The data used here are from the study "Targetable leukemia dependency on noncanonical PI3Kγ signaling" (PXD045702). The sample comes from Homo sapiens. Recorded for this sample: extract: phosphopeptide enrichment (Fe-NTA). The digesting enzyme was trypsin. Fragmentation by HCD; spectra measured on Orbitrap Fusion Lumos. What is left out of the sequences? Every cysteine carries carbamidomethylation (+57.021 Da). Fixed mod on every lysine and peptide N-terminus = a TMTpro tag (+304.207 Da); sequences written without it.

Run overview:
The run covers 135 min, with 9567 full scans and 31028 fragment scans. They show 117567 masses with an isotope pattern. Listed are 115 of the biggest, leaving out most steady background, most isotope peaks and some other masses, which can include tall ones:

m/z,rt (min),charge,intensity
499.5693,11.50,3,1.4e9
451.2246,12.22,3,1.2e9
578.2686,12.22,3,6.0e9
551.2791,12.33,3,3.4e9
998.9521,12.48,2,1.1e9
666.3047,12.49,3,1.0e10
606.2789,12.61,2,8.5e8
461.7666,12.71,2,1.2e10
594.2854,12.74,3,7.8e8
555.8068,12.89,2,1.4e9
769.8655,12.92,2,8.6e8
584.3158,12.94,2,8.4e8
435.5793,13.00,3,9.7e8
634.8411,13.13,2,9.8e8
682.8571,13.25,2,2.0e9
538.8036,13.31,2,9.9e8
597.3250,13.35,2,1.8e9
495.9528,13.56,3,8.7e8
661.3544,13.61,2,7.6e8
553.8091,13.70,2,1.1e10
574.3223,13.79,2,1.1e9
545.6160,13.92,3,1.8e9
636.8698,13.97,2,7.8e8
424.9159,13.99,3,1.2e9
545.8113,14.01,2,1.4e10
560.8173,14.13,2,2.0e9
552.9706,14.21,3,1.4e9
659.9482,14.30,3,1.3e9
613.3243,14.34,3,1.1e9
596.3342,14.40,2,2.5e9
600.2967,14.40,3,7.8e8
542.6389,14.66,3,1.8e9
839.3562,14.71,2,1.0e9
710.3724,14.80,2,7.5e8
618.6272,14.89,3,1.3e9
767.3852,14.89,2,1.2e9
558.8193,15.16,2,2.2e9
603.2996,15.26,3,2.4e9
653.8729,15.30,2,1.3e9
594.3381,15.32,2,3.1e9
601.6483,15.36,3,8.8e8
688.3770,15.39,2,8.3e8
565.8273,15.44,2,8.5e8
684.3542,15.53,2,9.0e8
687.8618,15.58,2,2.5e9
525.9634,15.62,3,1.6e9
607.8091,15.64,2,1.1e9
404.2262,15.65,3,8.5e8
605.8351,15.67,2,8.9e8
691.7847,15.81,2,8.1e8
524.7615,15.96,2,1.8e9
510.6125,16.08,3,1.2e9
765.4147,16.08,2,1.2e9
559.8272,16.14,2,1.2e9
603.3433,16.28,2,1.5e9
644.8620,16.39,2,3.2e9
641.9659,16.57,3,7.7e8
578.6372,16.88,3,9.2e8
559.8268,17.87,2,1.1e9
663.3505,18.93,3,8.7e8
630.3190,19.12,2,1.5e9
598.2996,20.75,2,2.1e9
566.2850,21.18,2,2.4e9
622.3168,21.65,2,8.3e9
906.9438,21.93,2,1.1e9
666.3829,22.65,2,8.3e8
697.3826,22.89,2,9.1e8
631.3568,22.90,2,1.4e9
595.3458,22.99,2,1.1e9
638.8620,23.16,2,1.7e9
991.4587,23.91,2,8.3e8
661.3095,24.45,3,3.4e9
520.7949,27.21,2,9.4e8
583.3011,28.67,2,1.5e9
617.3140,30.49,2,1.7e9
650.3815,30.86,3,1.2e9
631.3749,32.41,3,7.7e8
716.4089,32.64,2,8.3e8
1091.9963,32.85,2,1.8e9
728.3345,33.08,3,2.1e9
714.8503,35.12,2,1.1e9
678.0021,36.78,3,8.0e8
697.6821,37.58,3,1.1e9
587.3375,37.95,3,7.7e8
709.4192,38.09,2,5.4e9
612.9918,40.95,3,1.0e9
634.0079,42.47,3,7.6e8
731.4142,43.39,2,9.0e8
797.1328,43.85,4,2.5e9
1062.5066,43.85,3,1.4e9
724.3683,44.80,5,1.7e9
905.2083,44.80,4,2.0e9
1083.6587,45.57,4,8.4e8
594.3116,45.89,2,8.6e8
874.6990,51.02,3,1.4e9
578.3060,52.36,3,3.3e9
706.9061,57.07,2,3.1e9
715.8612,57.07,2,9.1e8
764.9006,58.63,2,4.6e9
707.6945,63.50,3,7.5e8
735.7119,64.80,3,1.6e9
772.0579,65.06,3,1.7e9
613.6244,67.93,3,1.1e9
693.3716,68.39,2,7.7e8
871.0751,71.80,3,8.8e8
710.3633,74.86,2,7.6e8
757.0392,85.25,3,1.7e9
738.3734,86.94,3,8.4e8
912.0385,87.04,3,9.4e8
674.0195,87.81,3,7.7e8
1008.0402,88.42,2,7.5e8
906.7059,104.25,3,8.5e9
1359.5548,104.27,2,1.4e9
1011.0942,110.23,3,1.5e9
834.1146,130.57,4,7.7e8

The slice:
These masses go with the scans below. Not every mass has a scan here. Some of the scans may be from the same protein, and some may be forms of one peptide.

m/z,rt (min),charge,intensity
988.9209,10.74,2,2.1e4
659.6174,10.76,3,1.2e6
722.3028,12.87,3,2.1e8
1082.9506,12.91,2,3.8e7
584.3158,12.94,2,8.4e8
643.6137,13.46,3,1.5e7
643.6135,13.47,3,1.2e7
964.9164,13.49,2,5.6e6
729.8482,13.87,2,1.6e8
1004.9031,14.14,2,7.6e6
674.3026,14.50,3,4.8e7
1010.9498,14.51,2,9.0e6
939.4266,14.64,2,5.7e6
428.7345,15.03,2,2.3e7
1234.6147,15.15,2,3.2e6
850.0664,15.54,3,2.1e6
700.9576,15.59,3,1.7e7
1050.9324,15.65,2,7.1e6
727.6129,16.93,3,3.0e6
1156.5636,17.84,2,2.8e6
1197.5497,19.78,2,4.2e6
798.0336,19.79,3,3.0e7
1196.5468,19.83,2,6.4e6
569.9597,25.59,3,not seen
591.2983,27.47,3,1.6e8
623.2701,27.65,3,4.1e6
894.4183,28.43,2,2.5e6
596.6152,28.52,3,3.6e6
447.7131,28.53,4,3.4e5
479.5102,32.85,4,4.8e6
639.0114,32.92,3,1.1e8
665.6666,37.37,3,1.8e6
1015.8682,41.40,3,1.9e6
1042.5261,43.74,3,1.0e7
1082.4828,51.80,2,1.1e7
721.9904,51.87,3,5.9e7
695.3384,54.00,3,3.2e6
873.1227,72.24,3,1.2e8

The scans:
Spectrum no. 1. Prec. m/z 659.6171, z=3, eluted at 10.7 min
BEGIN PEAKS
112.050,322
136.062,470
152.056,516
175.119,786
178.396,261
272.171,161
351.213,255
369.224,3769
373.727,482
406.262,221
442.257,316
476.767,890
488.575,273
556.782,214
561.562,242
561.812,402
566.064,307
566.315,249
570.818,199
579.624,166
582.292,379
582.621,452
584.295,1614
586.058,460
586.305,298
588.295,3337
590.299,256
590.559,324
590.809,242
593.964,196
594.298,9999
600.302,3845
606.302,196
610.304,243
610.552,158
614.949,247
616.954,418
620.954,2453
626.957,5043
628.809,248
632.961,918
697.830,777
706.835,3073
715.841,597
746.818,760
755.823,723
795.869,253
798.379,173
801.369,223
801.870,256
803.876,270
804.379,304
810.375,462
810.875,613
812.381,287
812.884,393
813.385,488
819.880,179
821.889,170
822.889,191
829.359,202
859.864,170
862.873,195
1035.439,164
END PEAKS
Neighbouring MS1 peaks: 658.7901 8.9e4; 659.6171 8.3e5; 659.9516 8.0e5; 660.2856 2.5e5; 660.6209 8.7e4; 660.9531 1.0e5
What each peak is:
175.12  y1
272.17  y2
369.22  y3
406.26  b1
373.73  b4 2+
442.26  b5 2+
351.21  y3-H2O
829.36  y8-H3PO4
476.77  b6-H3PO4 2+
556.78  b7-H3PO4 2+
600.30  b8-H3PO4 2+
628.81  b9-H3PO4 2+
755.82  b11-H3PO4 2+
626.96  precursor-H3PO4 3+
Top hit: TPSRHS[Phospho]CSGSS[Phospho]PPR, probability 90% / TPSRHS[Phospho]CSGS[Phospho]SPPR, probability 5%
Protein: Serine/arginine repetitive matrix protein 2 (SRRM2, Q9UQ35)

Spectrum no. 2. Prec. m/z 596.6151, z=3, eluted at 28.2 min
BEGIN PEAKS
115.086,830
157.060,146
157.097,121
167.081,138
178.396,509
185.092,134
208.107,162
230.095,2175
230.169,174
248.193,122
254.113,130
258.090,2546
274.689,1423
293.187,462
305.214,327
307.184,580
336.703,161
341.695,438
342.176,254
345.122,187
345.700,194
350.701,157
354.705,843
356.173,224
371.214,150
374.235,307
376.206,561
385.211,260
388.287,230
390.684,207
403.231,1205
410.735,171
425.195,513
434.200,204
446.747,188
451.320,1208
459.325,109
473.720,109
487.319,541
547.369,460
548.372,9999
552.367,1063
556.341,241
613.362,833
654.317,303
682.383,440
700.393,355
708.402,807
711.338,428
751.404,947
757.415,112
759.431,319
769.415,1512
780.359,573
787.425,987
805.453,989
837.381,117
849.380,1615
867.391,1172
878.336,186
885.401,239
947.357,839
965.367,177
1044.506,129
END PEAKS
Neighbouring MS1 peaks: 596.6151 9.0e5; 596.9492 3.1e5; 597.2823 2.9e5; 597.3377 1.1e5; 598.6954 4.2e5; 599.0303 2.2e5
What each peak is:
451.32  y1
548.37  y2
274.69  y2 2+
708.40  y3
354.71  y3 2+
805.45  y4
403.23  y4 2+
446.75  y5 2+
487.32  b2-H3PO4
654.32  b3-H3PO4
711.34  b4-H3PO4
878.34  b5-H2O
885.40  b6-H3PO4
965.37  b6-H2O
157.10  internal-SP-CO
167.08  internal-SP-H2O
185.09  internal-SP
230.10  internal-PC-CO
258.09  internal-PC
345.12  internal-SPC
305.21  intact tag
Top hit: S[Phospho]LS[Phospho]GSSPCPK, probability 99%
Protein: Serine/arginine repetitive matrix protein 2 (SRRM2, Q9UQ35)

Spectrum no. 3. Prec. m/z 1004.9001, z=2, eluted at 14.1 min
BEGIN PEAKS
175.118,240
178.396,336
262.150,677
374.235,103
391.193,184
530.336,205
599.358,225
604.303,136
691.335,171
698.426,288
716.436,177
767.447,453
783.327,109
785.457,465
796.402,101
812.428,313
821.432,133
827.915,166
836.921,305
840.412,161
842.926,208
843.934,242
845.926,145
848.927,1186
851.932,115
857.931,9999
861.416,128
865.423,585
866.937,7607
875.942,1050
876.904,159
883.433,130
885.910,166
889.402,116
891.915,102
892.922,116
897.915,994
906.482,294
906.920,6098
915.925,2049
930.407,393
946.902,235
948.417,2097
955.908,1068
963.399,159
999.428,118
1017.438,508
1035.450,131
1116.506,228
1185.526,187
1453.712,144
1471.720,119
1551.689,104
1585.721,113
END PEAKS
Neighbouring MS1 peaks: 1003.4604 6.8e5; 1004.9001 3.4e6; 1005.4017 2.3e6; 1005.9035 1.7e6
What each peak is:
175.12  y1
262.15  y2
391.19  y3
604.30  y5
691.34  y6
948.42  y8
930.41  y8-H2O
1017.44  y9-H3PO4
1116.51  y10-H3PO4
530.34  b2-H3PO4
796.40  b4-H3PO4
963.40  b5-H3PO4
955.91  precursor-H3PO4 2+
Top hit: S[Phospho]RS[Phospho]VS[Phospho]PCSNVESR, probability 90%
Protein: Serine/arginine repetitive matrix protein 2 (SRRM2, Q9UQ35)

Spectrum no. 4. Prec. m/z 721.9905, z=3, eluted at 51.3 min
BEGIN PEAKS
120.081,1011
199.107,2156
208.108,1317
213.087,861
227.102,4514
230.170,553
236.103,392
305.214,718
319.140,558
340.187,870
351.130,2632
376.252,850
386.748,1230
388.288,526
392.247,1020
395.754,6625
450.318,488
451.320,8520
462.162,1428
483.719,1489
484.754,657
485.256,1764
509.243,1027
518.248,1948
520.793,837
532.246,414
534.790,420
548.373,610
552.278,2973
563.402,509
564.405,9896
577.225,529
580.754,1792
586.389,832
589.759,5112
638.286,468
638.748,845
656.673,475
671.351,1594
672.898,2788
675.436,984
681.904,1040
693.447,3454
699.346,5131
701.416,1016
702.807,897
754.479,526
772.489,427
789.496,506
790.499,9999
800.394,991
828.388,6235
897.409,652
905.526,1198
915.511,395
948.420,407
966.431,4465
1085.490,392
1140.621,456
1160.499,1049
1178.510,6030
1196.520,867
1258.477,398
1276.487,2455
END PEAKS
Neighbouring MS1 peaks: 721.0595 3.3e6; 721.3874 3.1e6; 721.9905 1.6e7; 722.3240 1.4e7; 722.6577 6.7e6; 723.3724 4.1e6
What each peak is:
451.32  y1
564.41  y2
693.45  y3
790.50  y4
395.75  y4 2+
905.53  y5
392.25  b1
552.28  b2
699.35  b3
828.39  b4
675.44  y3-H2O
772.49  y4-H2O
386.75  y4-H2O 2+
897.41  b5-H3PO4
1276.49  b8-H3PO4
671.35  a3
800.39  a4
199.11  internal-PE-CO
213.09  internal-PD
227.10  internal-PE
340.19  internal-PEL
120.08  immonium F
305.21  intact tag
Top hit: SCFES[Phospho]S[Phospho]PDPELK, probability 99%
Protein: Serine/arginine repetitive matrix protein 2 (SRRM2, Q9UQ35)

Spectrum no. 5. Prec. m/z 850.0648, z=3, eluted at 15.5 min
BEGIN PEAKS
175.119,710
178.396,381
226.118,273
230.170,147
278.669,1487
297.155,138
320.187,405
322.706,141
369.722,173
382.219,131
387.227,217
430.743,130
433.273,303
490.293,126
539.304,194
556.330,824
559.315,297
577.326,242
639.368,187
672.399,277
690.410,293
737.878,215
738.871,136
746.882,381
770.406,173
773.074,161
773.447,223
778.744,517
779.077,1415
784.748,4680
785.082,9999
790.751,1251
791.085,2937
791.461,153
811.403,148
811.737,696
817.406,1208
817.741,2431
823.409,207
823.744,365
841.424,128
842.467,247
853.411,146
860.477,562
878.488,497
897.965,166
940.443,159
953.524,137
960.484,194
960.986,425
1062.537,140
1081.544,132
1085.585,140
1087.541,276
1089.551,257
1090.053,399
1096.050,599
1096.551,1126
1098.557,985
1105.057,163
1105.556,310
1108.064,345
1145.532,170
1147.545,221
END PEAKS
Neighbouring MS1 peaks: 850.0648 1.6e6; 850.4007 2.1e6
What each peak is:
175.12  y1
556.33  y4
278.67  y4 2+
433.27  b1
490.29  b2
577.33  b3
690.41  b4
791.46  b5
539.30  y4-NH3
639.37  y5-H3PO4
320.19  y5-H3PO4 2+
369.72  y6-H3PO4 2+
953.52  y8-H3PO4
746.88  y13-H3PO4 2+
559.32  b3-H2O
672.40  b4-H2O
773.45  b5-H2O
860.48  b6-H3PO4
940.44  b6-H2O
1085.59  b8-H3PO4
817.41  precursor-H3PO4 3+
297.16  internal-PQA
382.22  internal-PQR
817.74  precursor-H3PO4 3+ M+1
Top hit: QGSITS[Phospho]PQANEQSVT[Phospho]PQRR, probability 85% / QGSIT[Phospho]SPQANEQSVT[Phospho]PQRR, probability 10%
Protein: Serine/arginine repetitive matrix protein 2 (SRRM2, Q9UQ35)

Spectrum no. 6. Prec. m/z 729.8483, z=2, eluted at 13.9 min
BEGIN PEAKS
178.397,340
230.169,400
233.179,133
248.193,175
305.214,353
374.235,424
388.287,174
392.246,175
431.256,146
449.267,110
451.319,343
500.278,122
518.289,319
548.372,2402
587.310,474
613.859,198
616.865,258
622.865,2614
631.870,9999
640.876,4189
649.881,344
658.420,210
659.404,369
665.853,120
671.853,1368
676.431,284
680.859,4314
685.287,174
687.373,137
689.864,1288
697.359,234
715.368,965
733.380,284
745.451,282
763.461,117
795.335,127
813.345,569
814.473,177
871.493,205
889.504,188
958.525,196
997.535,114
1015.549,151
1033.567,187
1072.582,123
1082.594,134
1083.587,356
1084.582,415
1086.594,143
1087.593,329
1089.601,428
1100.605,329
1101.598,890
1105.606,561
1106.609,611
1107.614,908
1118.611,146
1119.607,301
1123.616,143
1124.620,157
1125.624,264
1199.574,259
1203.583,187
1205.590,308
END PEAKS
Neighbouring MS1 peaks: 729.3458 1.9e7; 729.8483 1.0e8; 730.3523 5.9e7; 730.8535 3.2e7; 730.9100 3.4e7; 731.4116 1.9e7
What each peak is:
451.32  y1
548.37  y2
676.43  y3
392.25  b1
449.27  b2
658.42  y3-H2O
659.40  y3-NH3
745.45  y4-H3PO4
431.26  b2-H2O
518.29  b3-H3PO4
685.29  b4-H3PO4
813.35  b5-H3PO4
680.86  precursor-H3PO4 2+
305.21  intact tag
Top hit: SGS[Phospho]S[Phospho]QPK, probability 75% / S[Phospho]GSS[Phospho]QPK, probability 20%
Protein: Serine/arginine repetitive matrix protein 2 (SRRM2, Q9UQ35)

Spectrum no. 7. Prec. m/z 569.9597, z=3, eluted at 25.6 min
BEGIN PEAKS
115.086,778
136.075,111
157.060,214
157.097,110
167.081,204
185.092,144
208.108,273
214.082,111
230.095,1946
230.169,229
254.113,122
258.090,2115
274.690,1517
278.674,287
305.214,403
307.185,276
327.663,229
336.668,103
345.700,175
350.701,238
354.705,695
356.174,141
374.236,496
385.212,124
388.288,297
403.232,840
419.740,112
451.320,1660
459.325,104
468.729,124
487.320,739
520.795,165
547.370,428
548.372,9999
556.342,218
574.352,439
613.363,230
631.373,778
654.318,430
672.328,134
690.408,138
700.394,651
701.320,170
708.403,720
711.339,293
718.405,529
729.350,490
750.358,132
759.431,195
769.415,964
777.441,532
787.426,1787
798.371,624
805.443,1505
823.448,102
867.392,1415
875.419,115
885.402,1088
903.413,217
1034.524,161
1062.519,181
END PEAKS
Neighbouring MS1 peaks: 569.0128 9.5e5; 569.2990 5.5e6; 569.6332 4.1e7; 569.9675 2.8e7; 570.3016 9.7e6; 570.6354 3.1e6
Relative to scan 2, the neutral mass is about 79.97 Da lighter. Recurring here: scan 2's y1, y2, y2 2+, y3, y3 2+ and y4 2+.
What each peak is:
451.32  y1
548.37  y2
274.69  y2 2+
708.40  y3
354.71  y3 2+
403.23  y4 2+
672.33  b3
729.35  b4
903.41  b6
487.32  b2-H3PO4
574.35  b3-H3PO4
654.32  b3-H2O
631.37  b4-H3PO4
711.34  b4-H2O
718.41  b5-H3PO4
798.37  b5-H2O
885.40  b6-H2O
1062.52  b8-H3PO4
875.42  a6
157.10  internal-SP-CO
167.08  internal-SP-H2O
185.09  internal-SP
230.10  internal-PC-CO
258.09  internal-PC
305.21  intact tag
Top hit: S[Phospho]LSGSSPCPK, probability 99%
Protein: Serine/arginine repetitive matrix protein 2 (SRRM2, Q9UQ35)

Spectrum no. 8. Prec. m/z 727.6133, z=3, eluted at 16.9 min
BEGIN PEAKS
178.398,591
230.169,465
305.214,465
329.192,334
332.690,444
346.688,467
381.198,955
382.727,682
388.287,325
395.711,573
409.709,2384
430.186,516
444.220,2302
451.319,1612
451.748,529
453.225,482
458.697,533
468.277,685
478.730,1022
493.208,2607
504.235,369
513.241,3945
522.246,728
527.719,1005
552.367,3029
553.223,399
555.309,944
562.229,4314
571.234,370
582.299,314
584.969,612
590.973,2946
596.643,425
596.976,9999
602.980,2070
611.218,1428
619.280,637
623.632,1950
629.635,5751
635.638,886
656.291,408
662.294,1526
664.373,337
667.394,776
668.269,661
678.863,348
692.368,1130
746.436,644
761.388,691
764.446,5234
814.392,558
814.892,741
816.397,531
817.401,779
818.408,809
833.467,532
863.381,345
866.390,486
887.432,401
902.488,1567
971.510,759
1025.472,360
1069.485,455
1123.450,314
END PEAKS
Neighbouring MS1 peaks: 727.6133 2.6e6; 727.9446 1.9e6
What each peak is:
451.32  y1
552.37  y2
667.39  y3
764.45  y4
382.73  y4 2+
468.28  b1
555.31  b2
692.37  b3
346.69  b3 2+
430.19  b4 2+
458.70  b5 2+
746.44  y4-H2O
833.47  y5-H3PO4
761.39  b4-H3PO4
381.20  b4-H3PO4 2+
818.41  b5-H3PO4
409.71  b5-H3PO4 2+
493.21  b6-H3PO4 2+
664.37  a3
305.21  intact tag
Top hit: YSHS[Phospho]GS[Phospho]S[Phospho]S[Phospho]PDTK, probability 99%
Protein: Serine/arginine repetitive matrix protein 2 (SRRM2, Q9UQ35)

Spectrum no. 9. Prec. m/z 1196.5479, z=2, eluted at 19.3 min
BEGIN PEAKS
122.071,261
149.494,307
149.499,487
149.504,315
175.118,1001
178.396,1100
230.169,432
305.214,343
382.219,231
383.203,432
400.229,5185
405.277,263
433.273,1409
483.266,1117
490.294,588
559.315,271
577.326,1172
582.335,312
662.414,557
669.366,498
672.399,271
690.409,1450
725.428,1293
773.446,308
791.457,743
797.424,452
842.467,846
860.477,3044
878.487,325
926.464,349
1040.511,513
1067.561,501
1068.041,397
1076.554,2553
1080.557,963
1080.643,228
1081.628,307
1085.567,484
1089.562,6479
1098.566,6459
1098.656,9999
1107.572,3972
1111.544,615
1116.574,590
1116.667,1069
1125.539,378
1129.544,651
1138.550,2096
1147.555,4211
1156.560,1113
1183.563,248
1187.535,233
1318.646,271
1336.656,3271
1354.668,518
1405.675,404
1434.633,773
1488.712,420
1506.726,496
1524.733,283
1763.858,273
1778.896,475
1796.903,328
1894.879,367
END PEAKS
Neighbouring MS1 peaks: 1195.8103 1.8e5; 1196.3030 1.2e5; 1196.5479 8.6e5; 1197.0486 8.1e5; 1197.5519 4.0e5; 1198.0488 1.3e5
Relative to scan 5, the neutral mass is about 156.09 Da lighter. The peaks in common include scan 5's b1, b2, b3, b4, b5 and y1. Shifted by that mass: scan 5's y4 to 400.23 (y3 here).
What each peak is:
175.12  y1
400.23  y3
1434.63  y12
433.27  b1
490.29  b2
577.33  b3
690.41  b4
791.46  b5
1183.56  b8
382.22  y3-H2O
383.20  y3-NH3
483.27  y4-H3PO4
582.34  y5-H3PO4
669.37  y6-H3PO4
797.42  y7-H3PO4
926.46  y8-H3PO4
1040.51  y9-H3PO4
1111.54  y10-H3PO4
1336.66  y12-H3PO4
559.32  b3-H2O
672.40  b4-H2O
773.45  b5-H2O
860.48  b6-H3PO4
1894.88  b15-H3PO4
405.28  a1
662.41  a4
1147.56  precursor-H3PO4 2+
1187.54  precursor-H2O 2+
305.21  intact tag
Top hit: QGSITS[Phospho]PQANEQSVT[Phospho]PQR, probability 98%
Protein: Serine/arginine repetitive matrix protein 2 (SRRM2, Q9UQ35)

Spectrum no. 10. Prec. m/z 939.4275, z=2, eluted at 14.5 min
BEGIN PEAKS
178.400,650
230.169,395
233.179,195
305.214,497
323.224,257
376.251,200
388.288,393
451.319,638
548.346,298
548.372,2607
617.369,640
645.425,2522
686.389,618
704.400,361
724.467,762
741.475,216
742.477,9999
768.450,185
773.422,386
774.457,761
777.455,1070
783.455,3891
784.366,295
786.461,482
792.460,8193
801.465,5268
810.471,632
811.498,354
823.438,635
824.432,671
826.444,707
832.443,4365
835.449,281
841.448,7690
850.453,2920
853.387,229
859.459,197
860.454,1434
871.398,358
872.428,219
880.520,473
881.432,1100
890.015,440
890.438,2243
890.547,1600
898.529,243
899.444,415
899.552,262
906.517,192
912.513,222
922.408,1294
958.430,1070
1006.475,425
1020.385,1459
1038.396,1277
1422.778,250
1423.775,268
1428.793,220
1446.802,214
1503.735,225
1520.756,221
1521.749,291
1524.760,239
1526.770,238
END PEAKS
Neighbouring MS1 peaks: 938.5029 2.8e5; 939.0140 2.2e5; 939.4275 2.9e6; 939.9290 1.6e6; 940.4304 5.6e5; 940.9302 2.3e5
What each peak is:
451.32  y1
548.37  y2
645.43  y3
742.48  y4
548.35  b2
724.47  y4-H2O
811.50  y5-H3PO4
898.53  y6-H3PO4
617.37  b3-H3PO4
784.37  b4-H3PO4
871.40  b5-H3PO4
1038.40  b6-H3PO4
890.44  precursor-H3PO4 2+
305.21  intact tag
Top hit: SRS[Phospho]S[Phospho]SS[Phospho]PPPK, probability 50% / SRS[Phospho]SS[Phospho]S[Phospho]PPPK, probability 30% / SRSS[Phospho]S[Phospho]S[Phospho]PPPK, probability 10% / S[Phospho]RSS[Phospho]SS[Phospho]PPPK, probability 5%
Protein: Serine/arginine repetitive matrix protein 2 (SRRM2, Q9UQ35)

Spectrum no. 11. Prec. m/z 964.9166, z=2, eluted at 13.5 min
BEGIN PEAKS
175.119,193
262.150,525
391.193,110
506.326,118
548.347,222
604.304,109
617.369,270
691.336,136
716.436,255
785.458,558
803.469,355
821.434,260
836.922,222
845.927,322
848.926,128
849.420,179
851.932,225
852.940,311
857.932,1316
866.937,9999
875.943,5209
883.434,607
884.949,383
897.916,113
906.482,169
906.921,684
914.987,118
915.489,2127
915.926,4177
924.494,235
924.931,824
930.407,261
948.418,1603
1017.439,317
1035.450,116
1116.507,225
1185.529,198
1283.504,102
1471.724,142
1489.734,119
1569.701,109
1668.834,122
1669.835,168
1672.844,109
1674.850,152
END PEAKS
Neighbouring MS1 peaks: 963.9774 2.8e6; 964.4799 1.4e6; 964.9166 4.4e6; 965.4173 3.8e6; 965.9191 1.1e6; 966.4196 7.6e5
Relative to scan 3, the neutral mass is about 79.97 Da lighter. Shared peaks include scan 3's y1, y2, y3, y5, y6 and y8.
What each peak is:
175.12  y1
262.15  y2
391.19  y3
604.30  y5
691.34  y6
948.42  y8
548.35  b2
930.41  y8-H2O
1017.44  y9-H3PO4
1116.51  y10-H3PO4
1283.50  y11-H3PO4
617.37  b3-H3PO4
716.44  b4-H3PO4
883.43  b5-H3PO4
1569.70  b11-H3PO4
915.93  precursor-H3PO4 2+
Top hit: SRS[Phospho]VS[Phospho]PCSNVESR, probability 98%
Protein: Serine/arginine repetitive matrix protein 2 (SRRM2, Q9UQ35)

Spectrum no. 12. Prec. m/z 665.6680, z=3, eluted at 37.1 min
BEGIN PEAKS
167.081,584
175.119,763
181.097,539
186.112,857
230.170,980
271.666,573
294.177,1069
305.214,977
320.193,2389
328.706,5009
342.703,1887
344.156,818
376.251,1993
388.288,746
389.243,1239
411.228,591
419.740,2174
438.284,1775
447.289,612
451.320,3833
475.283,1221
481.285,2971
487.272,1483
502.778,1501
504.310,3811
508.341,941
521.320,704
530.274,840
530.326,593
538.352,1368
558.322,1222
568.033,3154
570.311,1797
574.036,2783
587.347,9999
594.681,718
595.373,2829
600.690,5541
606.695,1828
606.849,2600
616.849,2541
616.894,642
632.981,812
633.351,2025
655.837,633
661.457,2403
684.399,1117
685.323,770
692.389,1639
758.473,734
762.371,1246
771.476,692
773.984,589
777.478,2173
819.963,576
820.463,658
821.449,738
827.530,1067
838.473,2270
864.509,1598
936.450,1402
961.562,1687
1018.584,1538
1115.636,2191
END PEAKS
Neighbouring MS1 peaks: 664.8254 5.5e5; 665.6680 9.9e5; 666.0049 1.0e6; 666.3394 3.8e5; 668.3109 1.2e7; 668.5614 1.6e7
What each peak is:
451.32  y1
538.35  y2
595.37  y3
762.37  y4
530.27  y7 2+
655.84  y10 2+
376.25  b1
504.31  b2
685.32  b3
936.45  b6
521.32  y2-NH3
777.48  y5-H3PO4
389.24  y5-H3PO4 2+
864.51  y6-H3PO4
961.56  y7-H3PO4
481.29  y7-H3PO4 2+
1018.58  y8-H3PO4
1115.64  y9-H3PO4
558.32  y9-H3PO4 2+
606.85  y10-H3PO4 2+
587.35  b3-H3PO4
684.40  b4-H3PO4
838.47  b6-H3PO4
305.21  intact tag
Top hit: AQT[Phospho]PPGPSLS[Phospho]GSK, probability 99%
Protein: Serine/arginine repetitive matrix protein 2 (SRRM2, Q9UQ35)

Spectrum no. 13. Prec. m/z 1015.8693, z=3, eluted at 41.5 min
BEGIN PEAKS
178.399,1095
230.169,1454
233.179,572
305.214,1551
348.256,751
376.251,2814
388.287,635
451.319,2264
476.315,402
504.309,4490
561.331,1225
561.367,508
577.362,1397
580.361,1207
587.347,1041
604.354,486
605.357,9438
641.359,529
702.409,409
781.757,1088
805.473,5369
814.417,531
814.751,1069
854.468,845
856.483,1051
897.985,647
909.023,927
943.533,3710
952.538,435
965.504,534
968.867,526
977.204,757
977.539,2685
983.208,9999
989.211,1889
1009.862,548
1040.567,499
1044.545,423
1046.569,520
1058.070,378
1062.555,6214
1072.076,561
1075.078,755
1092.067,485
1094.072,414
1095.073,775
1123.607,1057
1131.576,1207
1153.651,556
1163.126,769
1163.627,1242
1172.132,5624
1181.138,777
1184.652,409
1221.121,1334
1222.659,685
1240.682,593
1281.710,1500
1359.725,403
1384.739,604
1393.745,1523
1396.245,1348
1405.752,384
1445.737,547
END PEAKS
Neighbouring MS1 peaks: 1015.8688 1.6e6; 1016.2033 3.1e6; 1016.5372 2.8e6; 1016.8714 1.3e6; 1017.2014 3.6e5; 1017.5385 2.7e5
Relative to scan 12, the neutral mass is about 1050.60 Da heavier. Recurring here: that scan's b1, b2 and y1.
What each peak is:
451.32  y1
580.36  y2
805.47  y4
965.50  y5
1062.56  y6
1221.12  y17 2+
814.42  y17 3+
376.25  b1
504.31  b2
605.36  b3
702.41  b4
856.48  b6
1040.57  b8
1153.65  b9
1240.68  b10
1384.74  b12
909.02  b13 2+
1044.55  y6-H2O
1131.58  y7-H3PO4
854.47  y10-H3PO4 2+
897.99  y11-H3PO4 2+
1046.57  y14-H3PO4 2+
1075.08  y15-H3PO4 2+
1123.61  y16-H3PO4 2+
1172.13  y17-H3PO4 2+
587.35  b3-H2O
943.53  b14-H3PO4 2+
1072.08  b16-H3PO4 2+
348.26  a1
476.32  a2
577.36  a3
983.21  precursor-H3PO4 3+
1009.86  precursor-H2O 3+
305.21  intact tag
814.75  y17 3+ M+1
Top hit: AQTPPGPSLSGSKS[Phospho]PCPQEK, probability 99%
Protein: Serine/arginine repetitive matrix protein 2 (SRRM2, Q9UQ35)

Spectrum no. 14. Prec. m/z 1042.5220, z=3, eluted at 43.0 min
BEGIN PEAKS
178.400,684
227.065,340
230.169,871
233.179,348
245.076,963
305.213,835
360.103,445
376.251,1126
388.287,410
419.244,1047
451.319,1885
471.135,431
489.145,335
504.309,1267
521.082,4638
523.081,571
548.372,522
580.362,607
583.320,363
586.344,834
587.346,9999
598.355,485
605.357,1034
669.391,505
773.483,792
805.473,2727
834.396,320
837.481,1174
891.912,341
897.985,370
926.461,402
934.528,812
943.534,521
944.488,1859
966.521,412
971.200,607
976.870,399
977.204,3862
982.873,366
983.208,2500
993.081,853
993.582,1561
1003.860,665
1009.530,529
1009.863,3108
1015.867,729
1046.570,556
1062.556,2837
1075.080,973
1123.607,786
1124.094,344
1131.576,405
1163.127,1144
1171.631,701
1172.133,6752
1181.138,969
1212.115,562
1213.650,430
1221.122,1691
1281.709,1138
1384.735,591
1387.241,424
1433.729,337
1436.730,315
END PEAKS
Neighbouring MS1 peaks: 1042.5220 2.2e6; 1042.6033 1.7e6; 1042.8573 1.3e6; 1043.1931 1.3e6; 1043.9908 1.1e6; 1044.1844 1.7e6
Compared with scan 13, this peptide measures about 79.96 Da heavier. Shared peaks include that scan's b1, b2, y1, y2, y4, y6 and y17 2+.
What each peak is:
451.32  y1
580.36  y2
805.47  y4
1062.56  y6
1221.12  y17 2+
376.25  b1
504.31  b2
1131.58  y7-H3PO4
897.99  y11-H3PO4 2+
1046.57  y14-H3PO4 2+
1075.08  y15-H3PO4 2+
1123.61  y16-H3PO4 2+
1172.13  y17-H3PO4 2+
1212.12  y17-H2O 2+
587.35  b3-H3PO4
1009.86  precursor-H3PO4 3+
305.21  intact tag
Top hit: AQT[Phospho]PPGPSLSGSKS[Phospho]PCPQEK, probability 85% / AQT[Phospho]PPGPSLSGS[Phospho]KSPCPQEK, probability 5%
Protein: Serine/arginine repetitive matrix protein 2 (SRRM2, Q9UQ35)

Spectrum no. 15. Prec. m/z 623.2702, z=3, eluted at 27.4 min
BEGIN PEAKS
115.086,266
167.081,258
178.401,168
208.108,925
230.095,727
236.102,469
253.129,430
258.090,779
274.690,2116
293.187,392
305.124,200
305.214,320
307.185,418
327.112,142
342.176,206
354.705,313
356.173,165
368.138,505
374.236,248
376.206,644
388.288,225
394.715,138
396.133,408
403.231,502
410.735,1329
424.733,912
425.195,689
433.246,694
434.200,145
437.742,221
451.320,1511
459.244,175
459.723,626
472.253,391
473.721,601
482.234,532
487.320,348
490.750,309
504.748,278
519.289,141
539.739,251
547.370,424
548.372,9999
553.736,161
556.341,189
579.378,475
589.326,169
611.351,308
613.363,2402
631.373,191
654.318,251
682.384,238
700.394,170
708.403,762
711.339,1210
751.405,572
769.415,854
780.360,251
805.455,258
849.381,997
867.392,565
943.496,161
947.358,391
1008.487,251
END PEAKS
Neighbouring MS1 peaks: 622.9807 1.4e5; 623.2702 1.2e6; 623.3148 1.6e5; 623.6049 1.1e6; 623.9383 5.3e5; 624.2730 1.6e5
Against scan 2, the neutral mass is about 79.97 Da heavier. Recurring here: scan 2's y1, y2, y2 2+, y3, y3 2+, y4 and y4 2+.
What each peak is:
451.32  y1
548.37  y2
274.69  y2 2+
708.40  y3
354.71  y3 2+
805.46  y4
403.23  y4 2+
394.72  y4-NH3 2+
437.74  y5-H3PO4 2+
487.32  b2-H3PO4
654.32  b3-H3PO4
711.34  b4-H3PO4
230.10  internal-PC-CO
258.09  internal-PC
305.21  intact tag
Top hit: S[Phospho]LS[Phospho]GSS[Phospho]PCPK, probability 80% / S[Phospho]LSGS[Phospho]S[Phospho]PCPK, probability 15%
Protein: Serine/arginine repetitive matrix protein 2 (SRRM2, Q9UQ35)

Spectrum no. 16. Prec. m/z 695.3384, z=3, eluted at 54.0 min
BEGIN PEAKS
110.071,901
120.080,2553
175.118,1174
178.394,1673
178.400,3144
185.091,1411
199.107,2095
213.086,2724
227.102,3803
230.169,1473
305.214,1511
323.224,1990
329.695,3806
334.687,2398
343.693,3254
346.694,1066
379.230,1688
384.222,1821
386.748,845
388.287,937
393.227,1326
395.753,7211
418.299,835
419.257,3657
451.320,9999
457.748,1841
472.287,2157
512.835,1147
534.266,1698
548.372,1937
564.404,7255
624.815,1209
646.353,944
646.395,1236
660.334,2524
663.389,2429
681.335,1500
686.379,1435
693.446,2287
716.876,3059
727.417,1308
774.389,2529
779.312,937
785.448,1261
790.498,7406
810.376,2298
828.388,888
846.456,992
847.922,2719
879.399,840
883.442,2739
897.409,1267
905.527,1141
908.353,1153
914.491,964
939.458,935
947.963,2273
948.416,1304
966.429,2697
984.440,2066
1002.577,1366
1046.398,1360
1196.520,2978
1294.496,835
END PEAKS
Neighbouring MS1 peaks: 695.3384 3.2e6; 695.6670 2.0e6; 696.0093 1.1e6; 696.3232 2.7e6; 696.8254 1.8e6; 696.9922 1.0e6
Against scan 4, this peptide measures about 79.96 Da lighter. The peaks in common include that scan's y1, y2, y3, y4, y4 2+ and y5.
What each peak is:
451.32  y1
564.40  y2
693.45  y3
790.50  y4
395.75  y4 2+
905.53  y5
1002.58  y6
779.31  b3
908.35  b4
1294.50  b8
386.75  y4-H2O 2+
534.27  b2-H3PO4
681.34  b3-H3PO4
810.38  b4-H3PO4
897.41  b5-H3PO4
984.44  b6-H3PO4
1196.52  b8-H3PO4
120.08  immonium F
305.21  intact tag
Top hit: S[Phospho]CFESSPDPELK, probability 99%
Protein: Serine/arginine repetitive matrix protein 2 (SRRM2, Q9UQ35)

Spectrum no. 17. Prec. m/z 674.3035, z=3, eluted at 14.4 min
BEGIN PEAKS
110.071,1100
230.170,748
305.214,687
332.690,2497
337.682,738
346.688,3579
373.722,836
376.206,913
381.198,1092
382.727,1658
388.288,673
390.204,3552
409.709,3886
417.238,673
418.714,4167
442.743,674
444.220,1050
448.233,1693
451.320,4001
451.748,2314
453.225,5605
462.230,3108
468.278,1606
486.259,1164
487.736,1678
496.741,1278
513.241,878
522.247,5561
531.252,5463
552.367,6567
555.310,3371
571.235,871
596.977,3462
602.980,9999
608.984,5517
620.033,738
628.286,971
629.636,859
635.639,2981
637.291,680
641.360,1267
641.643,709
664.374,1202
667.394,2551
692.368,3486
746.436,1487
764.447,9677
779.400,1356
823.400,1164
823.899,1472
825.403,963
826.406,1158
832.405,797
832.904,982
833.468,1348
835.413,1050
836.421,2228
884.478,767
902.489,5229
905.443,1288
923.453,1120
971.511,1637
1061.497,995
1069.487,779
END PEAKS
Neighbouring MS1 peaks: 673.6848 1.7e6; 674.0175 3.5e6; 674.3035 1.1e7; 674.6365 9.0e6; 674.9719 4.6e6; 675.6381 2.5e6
Compared with scan 8, this peptide measures about 159.93 Da lighter. Recurring here: that scan's b2, b3, b3 2+, y1, y2, y3, y4 and y4 2+.
What each peak is:
451.32  y1
552.37  y2
667.39  y3
764.45  y4
382.73  y4 2+
468.28  b1
555.31  b2
692.37  b3
346.69  b3 2+
779.40  b4
390.20  b4 2+
836.42  b5
418.71  b5 2+
923.45  b6
462.23  b6 2+
746.44  y4-H2O
373.72  y4-H2O 2+
833.47  y5-H3PO4
417.24  y5-H3PO4 2+
337.68  b3-H2O 2+
381.20  b4-H2O 2+
409.71  b5-H2O 2+
905.44  b6-H2O
453.23  b6-H2O 2+
496.74  b7-H3PO4 2+
664.37  a3
641.64  precursor-H3PO4 3+
110.07  immonium H
305.21  intact tag
Top hit: YSHSGSS[Phospho]S[Phospho]PDTK, probability 90% / YSHSGS[Phospho]SS[Phospho]PDTK, probability 5%
Protein: Serine/arginine repetitive matrix protein 2 (SRRM2, Q9UQ35)

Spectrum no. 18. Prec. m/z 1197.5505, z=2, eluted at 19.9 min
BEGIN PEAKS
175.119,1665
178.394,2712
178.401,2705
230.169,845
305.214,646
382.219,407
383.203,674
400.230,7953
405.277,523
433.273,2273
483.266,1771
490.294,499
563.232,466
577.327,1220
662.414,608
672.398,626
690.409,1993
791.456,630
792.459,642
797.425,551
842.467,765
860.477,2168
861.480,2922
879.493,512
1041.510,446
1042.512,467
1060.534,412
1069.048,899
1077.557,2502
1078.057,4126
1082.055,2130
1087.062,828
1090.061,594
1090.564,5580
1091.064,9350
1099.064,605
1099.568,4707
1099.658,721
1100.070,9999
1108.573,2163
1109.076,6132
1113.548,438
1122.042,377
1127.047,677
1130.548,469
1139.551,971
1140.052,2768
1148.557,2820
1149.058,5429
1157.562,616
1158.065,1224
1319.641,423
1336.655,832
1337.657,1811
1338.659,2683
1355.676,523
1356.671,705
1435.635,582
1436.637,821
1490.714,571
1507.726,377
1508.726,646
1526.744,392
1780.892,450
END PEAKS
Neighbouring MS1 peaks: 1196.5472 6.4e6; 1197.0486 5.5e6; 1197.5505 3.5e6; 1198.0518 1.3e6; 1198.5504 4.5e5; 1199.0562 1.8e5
What each peak is:
175.12  y1
400.23  y3
433.27  b1
490.29  b2
577.33  b3
690.41  b4
791.46  b5
382.22  y3-H2O
383.20  y3-NH3
483.27  y4-H3PO4
563.23  y4-H2O
797.43  y7-H3PO4
1336.66  y12-H3PO4
672.40  b4-H2O
860.48  b6-H3PO4
405.28  a1
662.41  a4
305.21  intact tag
792.46  b5 M+1
861.48  b6-H3PO4 M+1
1337.66  y12-H3PO4 M+1
1338.66  y12-H3PO4 M+2
Top hit: QGSITS[Phospho]PQANEQSVT[Phospho]PQR via the M+2 peak, probability 98%
Protein: Serine/arginine repetitive matrix protein 2 (SRRM2, Q9UQ35)

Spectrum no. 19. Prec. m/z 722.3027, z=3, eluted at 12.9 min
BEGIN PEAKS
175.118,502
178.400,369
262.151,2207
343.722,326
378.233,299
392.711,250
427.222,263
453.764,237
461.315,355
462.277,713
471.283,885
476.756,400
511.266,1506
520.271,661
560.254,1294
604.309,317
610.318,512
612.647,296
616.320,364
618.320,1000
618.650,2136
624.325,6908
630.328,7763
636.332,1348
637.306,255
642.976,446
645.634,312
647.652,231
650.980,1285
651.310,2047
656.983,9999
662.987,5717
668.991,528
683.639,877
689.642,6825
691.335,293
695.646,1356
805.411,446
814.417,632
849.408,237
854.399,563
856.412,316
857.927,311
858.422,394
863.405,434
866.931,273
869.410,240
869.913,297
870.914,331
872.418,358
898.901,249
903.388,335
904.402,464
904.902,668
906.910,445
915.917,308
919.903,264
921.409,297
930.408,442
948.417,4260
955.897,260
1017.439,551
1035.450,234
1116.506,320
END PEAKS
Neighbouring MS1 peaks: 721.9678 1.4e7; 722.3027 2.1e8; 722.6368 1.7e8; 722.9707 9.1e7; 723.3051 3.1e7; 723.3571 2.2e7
Relative to scan 3, the neutral mass is about 156.10 Da heavier. Shared peaks include scan 3's y1, y2, y5, y6 and y8.
What each peak is:
175.12  y1
262.15  y2
604.31  y5
691.34  y6
948.42  y8
461.32  b1
392.71  b3 2+
930.41  y8-H2O
1017.44  y9-H3PO4
1116.51  y10-H3PO4
343.72  b3-H3PO4 2+
427.22  b4-H3PO4 2+
476.76  b5-H3PO4 2+
560.25  b6-H3PO4 2+
903.39  b12-H3PO4 2+
689.64  precursor-H3PO4 3+
Top hit: RS[Phospho]RS[Phospho]VS[Phospho]PCSNVESR, probability 99%
Protein: Serine/arginine repetitive matrix protein 2 (SRRM2, Q9UQ35)

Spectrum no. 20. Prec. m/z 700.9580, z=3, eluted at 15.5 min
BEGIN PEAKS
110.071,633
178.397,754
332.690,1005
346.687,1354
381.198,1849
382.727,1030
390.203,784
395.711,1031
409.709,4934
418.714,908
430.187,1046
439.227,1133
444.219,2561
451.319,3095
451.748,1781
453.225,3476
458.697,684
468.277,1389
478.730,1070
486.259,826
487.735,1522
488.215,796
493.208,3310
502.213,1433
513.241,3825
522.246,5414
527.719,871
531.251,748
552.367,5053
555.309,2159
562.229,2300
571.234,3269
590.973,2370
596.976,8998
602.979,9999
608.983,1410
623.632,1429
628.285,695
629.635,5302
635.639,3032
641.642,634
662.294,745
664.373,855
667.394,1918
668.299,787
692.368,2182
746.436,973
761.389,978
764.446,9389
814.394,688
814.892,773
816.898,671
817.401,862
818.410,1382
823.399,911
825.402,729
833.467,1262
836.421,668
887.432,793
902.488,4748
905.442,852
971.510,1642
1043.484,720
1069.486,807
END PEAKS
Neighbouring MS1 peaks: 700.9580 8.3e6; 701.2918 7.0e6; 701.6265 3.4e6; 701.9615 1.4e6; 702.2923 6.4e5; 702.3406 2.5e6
Compared with scan 17, the neutral mass is about 79.96 Da heavier. Shared peaks include that scan's b2, b3, b3 2+, y1, y2, y3, y4 and y4 2+. Shifted by that mass, divided by the ion's charge: that scan's b4 2+ to 430.19, b5 2+ to 458.70, b6 2+ to 502.21.
What each peak is:
451.32  y1
552.37  y2
667.39  y3
764.45  y4
382.73  y4 2+
468.28  b1
555.31  b2
692.37  b3
346.69  b3 2+
430.19  b4 2+
458.70  b5 2+
502.21  b6 2+
746.44  y4-H2O
833.47  y5-H3PO4
761.39  b4-H3PO4
381.20  b4-H3PO4 2+
818.41  b5-H3PO4
409.71  b5-H3PO4 2+
905.44  b6-H3PO4
453.23  b6-H3PO4 2+
493.21  b6-H2O 2+
664.37  a3
668.30  precursor-H3PO4 3+
110.07  immonium H
Top hit: YSHS[Phospho]GSS[Phospho]S[Phospho]PDTK, probability 85% / YSHSGS[Phospho]S[Phospho]S[Phospho]PDTK, probability 10%
Protein: Serine/arginine repetitive matrix protein 2 (SRRM2, Q9UQ35)

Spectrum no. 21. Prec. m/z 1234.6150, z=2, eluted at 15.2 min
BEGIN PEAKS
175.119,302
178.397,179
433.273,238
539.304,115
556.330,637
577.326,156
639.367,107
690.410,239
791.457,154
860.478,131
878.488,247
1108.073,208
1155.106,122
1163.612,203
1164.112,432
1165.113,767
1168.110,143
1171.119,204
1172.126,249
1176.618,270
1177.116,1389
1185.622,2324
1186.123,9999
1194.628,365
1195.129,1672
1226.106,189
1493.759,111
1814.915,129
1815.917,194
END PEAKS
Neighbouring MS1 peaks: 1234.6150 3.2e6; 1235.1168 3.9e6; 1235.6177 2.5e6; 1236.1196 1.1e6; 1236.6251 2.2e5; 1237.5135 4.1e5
Relative to scan 5, the neutral mass is about 79.96 Da lighter. The peaks in common include scan 5's b1, b3, b4, b5, y1 and y4.
What each peak is:
175.12  y1
556.33  y4
433.27  b1
577.33  b3
690.41  b4
791.46  b5
878.49  b6
539.30  y4-NH3
639.37  y5-H3PO4
860.48  b6-H2O
1814.92  b15-H3PO4
1185.62  precursor-H3PO4 2+
1226.11  precursor-NH3 2+
1815.92  b15-H3PO4 M+1
Top hit: QGSITSPQANEQSVT[Phospho]PQRR, probability 80% / QGSITSPQANEQS[Phospho]VTPQRR, probability 5% / QGSITS[Phospho]PQANEQSVTPQRR, probability 5%
Protein: Serine/arginine repetitive matrix protein 2 (SRRM2, Q9UQ35)

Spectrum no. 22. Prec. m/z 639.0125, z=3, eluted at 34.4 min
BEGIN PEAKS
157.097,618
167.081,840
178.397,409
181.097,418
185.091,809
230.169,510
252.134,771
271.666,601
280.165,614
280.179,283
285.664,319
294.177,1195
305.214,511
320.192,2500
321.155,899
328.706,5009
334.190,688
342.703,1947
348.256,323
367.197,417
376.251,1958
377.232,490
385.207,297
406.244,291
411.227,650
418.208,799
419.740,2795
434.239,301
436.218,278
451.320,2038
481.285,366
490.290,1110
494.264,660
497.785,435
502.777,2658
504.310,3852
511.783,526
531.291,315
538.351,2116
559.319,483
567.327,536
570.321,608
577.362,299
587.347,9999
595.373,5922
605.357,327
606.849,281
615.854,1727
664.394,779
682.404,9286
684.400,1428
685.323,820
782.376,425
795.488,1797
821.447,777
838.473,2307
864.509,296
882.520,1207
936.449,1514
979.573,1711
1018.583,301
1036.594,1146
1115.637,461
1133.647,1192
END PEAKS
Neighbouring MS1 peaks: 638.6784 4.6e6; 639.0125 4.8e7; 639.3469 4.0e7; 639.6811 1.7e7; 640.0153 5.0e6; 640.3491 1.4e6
Compared with scan 12, this peptide measures about 79.97 Da lighter. Shared peaks include scan 12's b1, b2, b3, b6, y1, y2 and y3. Moved by the same mass, divided by the ion's charge: that scan's y4 to 682.40, y7 2+ to 490.29, y10 2+ to 615.85.
What each peak is:
451.32  y1
538.35  y2
595.37  y3
682.40  y4
795.49  y5
882.52  y6
979.57  y7
490.29  y7 2+
1036.59  y8
1133.65  y9
567.33  y9 2+
615.85  y10 2+
376.25  b1
504.31  b2
685.32  b3
782.38  b4
936.45  b6
577.36  y3-H2O
664.39  y4-H2O
864.51  y6-H2O
481.29  y7-H2O 2+
1018.58  y8-H2O
1115.64  y9-H2O
606.85  y10-H2O 2+
587.35  b3-H3PO4
684.40  b4-H3PO4
838.47  b6-H3PO4
348.26  a1
157.10  internal-PS-CO
167.08  internal-PS-H2O
185.09  internal-PS
252.13  internal-PPG
385.21  internal-PSLS
436.22  internal-PPGPS
305.21  intact tag
Top hit: AQT[Phospho]PPGPSLSGSK, probability 99%
Protein: Serine/arginine repetitive matrix protein 2 (SRRM2, Q9UQ35)

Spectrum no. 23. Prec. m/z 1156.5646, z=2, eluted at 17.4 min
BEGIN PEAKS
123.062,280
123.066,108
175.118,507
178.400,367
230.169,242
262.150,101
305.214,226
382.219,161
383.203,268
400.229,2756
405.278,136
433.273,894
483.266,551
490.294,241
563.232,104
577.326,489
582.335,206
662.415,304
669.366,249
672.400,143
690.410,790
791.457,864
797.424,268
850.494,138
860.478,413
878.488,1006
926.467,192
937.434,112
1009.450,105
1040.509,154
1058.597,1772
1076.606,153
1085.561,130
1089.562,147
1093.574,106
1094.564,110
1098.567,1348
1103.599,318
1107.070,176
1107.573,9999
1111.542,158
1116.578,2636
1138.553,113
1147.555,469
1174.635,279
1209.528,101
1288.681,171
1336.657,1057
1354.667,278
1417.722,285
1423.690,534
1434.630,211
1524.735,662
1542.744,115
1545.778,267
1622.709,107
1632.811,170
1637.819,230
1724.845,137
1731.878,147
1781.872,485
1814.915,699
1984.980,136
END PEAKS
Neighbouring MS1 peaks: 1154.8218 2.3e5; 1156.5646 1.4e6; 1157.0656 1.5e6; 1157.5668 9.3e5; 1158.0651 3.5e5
Relative to scan 9, the neutral mass is about 79.97 Da lighter. Shared peaks include that scan's b1, b2, b3, b4, b5, y1, y3 and y12. Moved by the same mass: that scan's b8 to 1103.60.
What each peak is:
175.12  y1
400.23  y3
1209.53  y10
1434.63  y12
1622.71  y14
433.27  b1
490.29  b2
577.33  b3
690.41  b4
791.46  b5
878.49  b6
1103.60  b8
1174.64  b9
1288.68  b10
1417.72  b11
1545.78  b12
1632.81  b13
1731.88  b14
382.22  y3-H2O
383.20  y3-NH3
483.27  y4-H3PO4
563.23  y4-H2O
582.34  y5-H3PO4
669.37  y6-H3PO4
797.42  y7-H3PO4
926.47  y8-H3PO4
1040.51  y9-H3PO4
1111.54  y10-H3PO4
1336.66  y12-H3PO4
1423.69  y13-H3PO4
1524.74  y14-H3PO4
1637.82  y15-H3PO4
1724.85  y16-H3PO4
1781.87  y17-H3PO4
672.40  b4-H2O
860.48  b6-H2O
1814.92  b15-H3PO4
405.28  a1
662.42  a4
850.49  a6
1107.57  precursor-H3PO4 2+
1147.56  precursor-H2O 2+
305.21  intact tag
Top hit: QGSITSPQANEQSVT[Phospho]PQR, probability 99%
Protein: Serine/arginine repetitive matrix protein 2 (SRRM2, Q9UQ35)

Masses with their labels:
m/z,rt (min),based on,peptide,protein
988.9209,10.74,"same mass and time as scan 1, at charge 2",TPSRHS[Phospho]CSGSS[Phospho]PPR (site uncertain),SRRM2
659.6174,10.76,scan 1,TPSRHS[Phospho]CSGSS[Phospho]PPR (site uncertain),SRRM2
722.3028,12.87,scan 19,RS[Phospho]RS[Phospho]VS[Phospho]PCSNVESR,SRRM2
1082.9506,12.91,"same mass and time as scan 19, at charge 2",RS[Phospho]RS[Phospho]VS[Phospho]PCSNVESR,SRRM2
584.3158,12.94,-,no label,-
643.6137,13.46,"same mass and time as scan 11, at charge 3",SRS[Phospho]VS[Phospho]PCSNVESR,SRRM2
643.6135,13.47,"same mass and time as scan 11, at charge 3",SRS[Phospho]VS[Phospho]PCSNVESR,SRRM2
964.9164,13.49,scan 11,SRS[Phospho]VS[Phospho]PCSNVESR,SRRM2
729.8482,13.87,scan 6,SGS[Phospho]S[Phospho]QPK (site uncertain),SRRM2
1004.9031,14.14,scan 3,S[Phospho]RS[Phospho]VS[Phospho]PCSNVESR,SRRM2
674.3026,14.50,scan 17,YSHSGSS[Phospho]S[Phospho]PDTK (site uncertain),SRRM2
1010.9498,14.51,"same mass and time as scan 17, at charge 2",YSHSGSS[Phospho]S[Phospho]PDTK (site uncertain),SRRM2
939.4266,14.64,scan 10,SRS[Phospho]S[Phospho]SS[Phospho]PPPK (site uncertain),SRRM2
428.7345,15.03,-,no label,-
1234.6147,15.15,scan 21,QGSITSPQANEQSVT[Phospho]PQRR (site uncertain),SRRM2
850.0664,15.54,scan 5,QGSITS[Phospho]PQANEQSVT[Phospho]PQRR (site uncertain),SRRM2
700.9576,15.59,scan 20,YSHS[Phospho]GSS[Phospho]S[Phospho]PDTK (site uncertain),SRRM2
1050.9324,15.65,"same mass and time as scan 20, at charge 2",YSHS[Phospho]GSS[Phospho]S[Phospho]PDTK (site uncertain),SRRM2
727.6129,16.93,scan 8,YSHS[Phospho]GS[Phospho]S[Phospho]S[Phospho]PDTK,SRRM2
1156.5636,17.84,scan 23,QGSITSPQANEQSVT[Phospho]PQR,SRRM2
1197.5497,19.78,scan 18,QGSITS[Phospho]PQANEQSVT[Phospho]PQR via the M+2 peak,SRRM2
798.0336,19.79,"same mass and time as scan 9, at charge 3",QGSITS[Phospho]PQANEQSVT[Phospho]PQR,SRRM2
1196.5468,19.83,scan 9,QGSITS[Phospho]PQANEQSVT[Phospho]PQR,SRRM2
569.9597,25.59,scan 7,S[Phospho]LSGSSPCPK,SRRM2
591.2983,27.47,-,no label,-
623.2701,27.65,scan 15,S[Phospho]LS[Phospho]GSS[Phospho]PCPK (site uncertain),SRRM2
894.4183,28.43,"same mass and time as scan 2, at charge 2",S[Phospho]LS[Phospho]GSSPCPK,SRRM2
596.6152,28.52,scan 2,S[Phospho]LS[Phospho]GSSPCPK,SRRM2
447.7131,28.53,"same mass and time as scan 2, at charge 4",S[Phospho]LS[Phospho]GSSPCPK,SRRM2
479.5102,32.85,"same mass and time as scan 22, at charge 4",AQT[Phospho]PPGPSLSGSK,SRRM2
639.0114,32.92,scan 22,AQT[Phospho]PPGPSLSGSK,SRRM2
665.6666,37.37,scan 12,AQT[Phospho]PPGPSLS[Phospho]GSK,SRRM2
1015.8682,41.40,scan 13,AQTPPGPSLSGSKS[Phospho]PCPQEK,SRRM2
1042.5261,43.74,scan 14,AQT[Phospho]PPGPSLSGSKS[Phospho]PCPQEK (site uncertain),SRRM2
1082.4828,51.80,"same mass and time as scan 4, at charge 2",SCFES[Phospho]S[Phospho]PDPELK,SRRM2
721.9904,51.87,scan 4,SCFES[Phospho]S[Phospho]PDPELK,SRRM2
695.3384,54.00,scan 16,S[Phospho]CFESSPDPELK,SRRM2
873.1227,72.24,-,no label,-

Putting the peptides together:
- Scans 1, 2, 3, 4, 5, 6, 7, 8, 9, 10, 11, 12, 13, 14, 15, 16, 17, 18, 19, 20, 21, 22 and 23: 12 peptides of Serine/arginine repetitive matrix protein 2 (SRRM2, Q9UQ35). These scans cover residues 778-787, 799-805, 815-824, 852-882, 885-898, 949-962, 967-978 and 1001-1020 of its 2752 residues.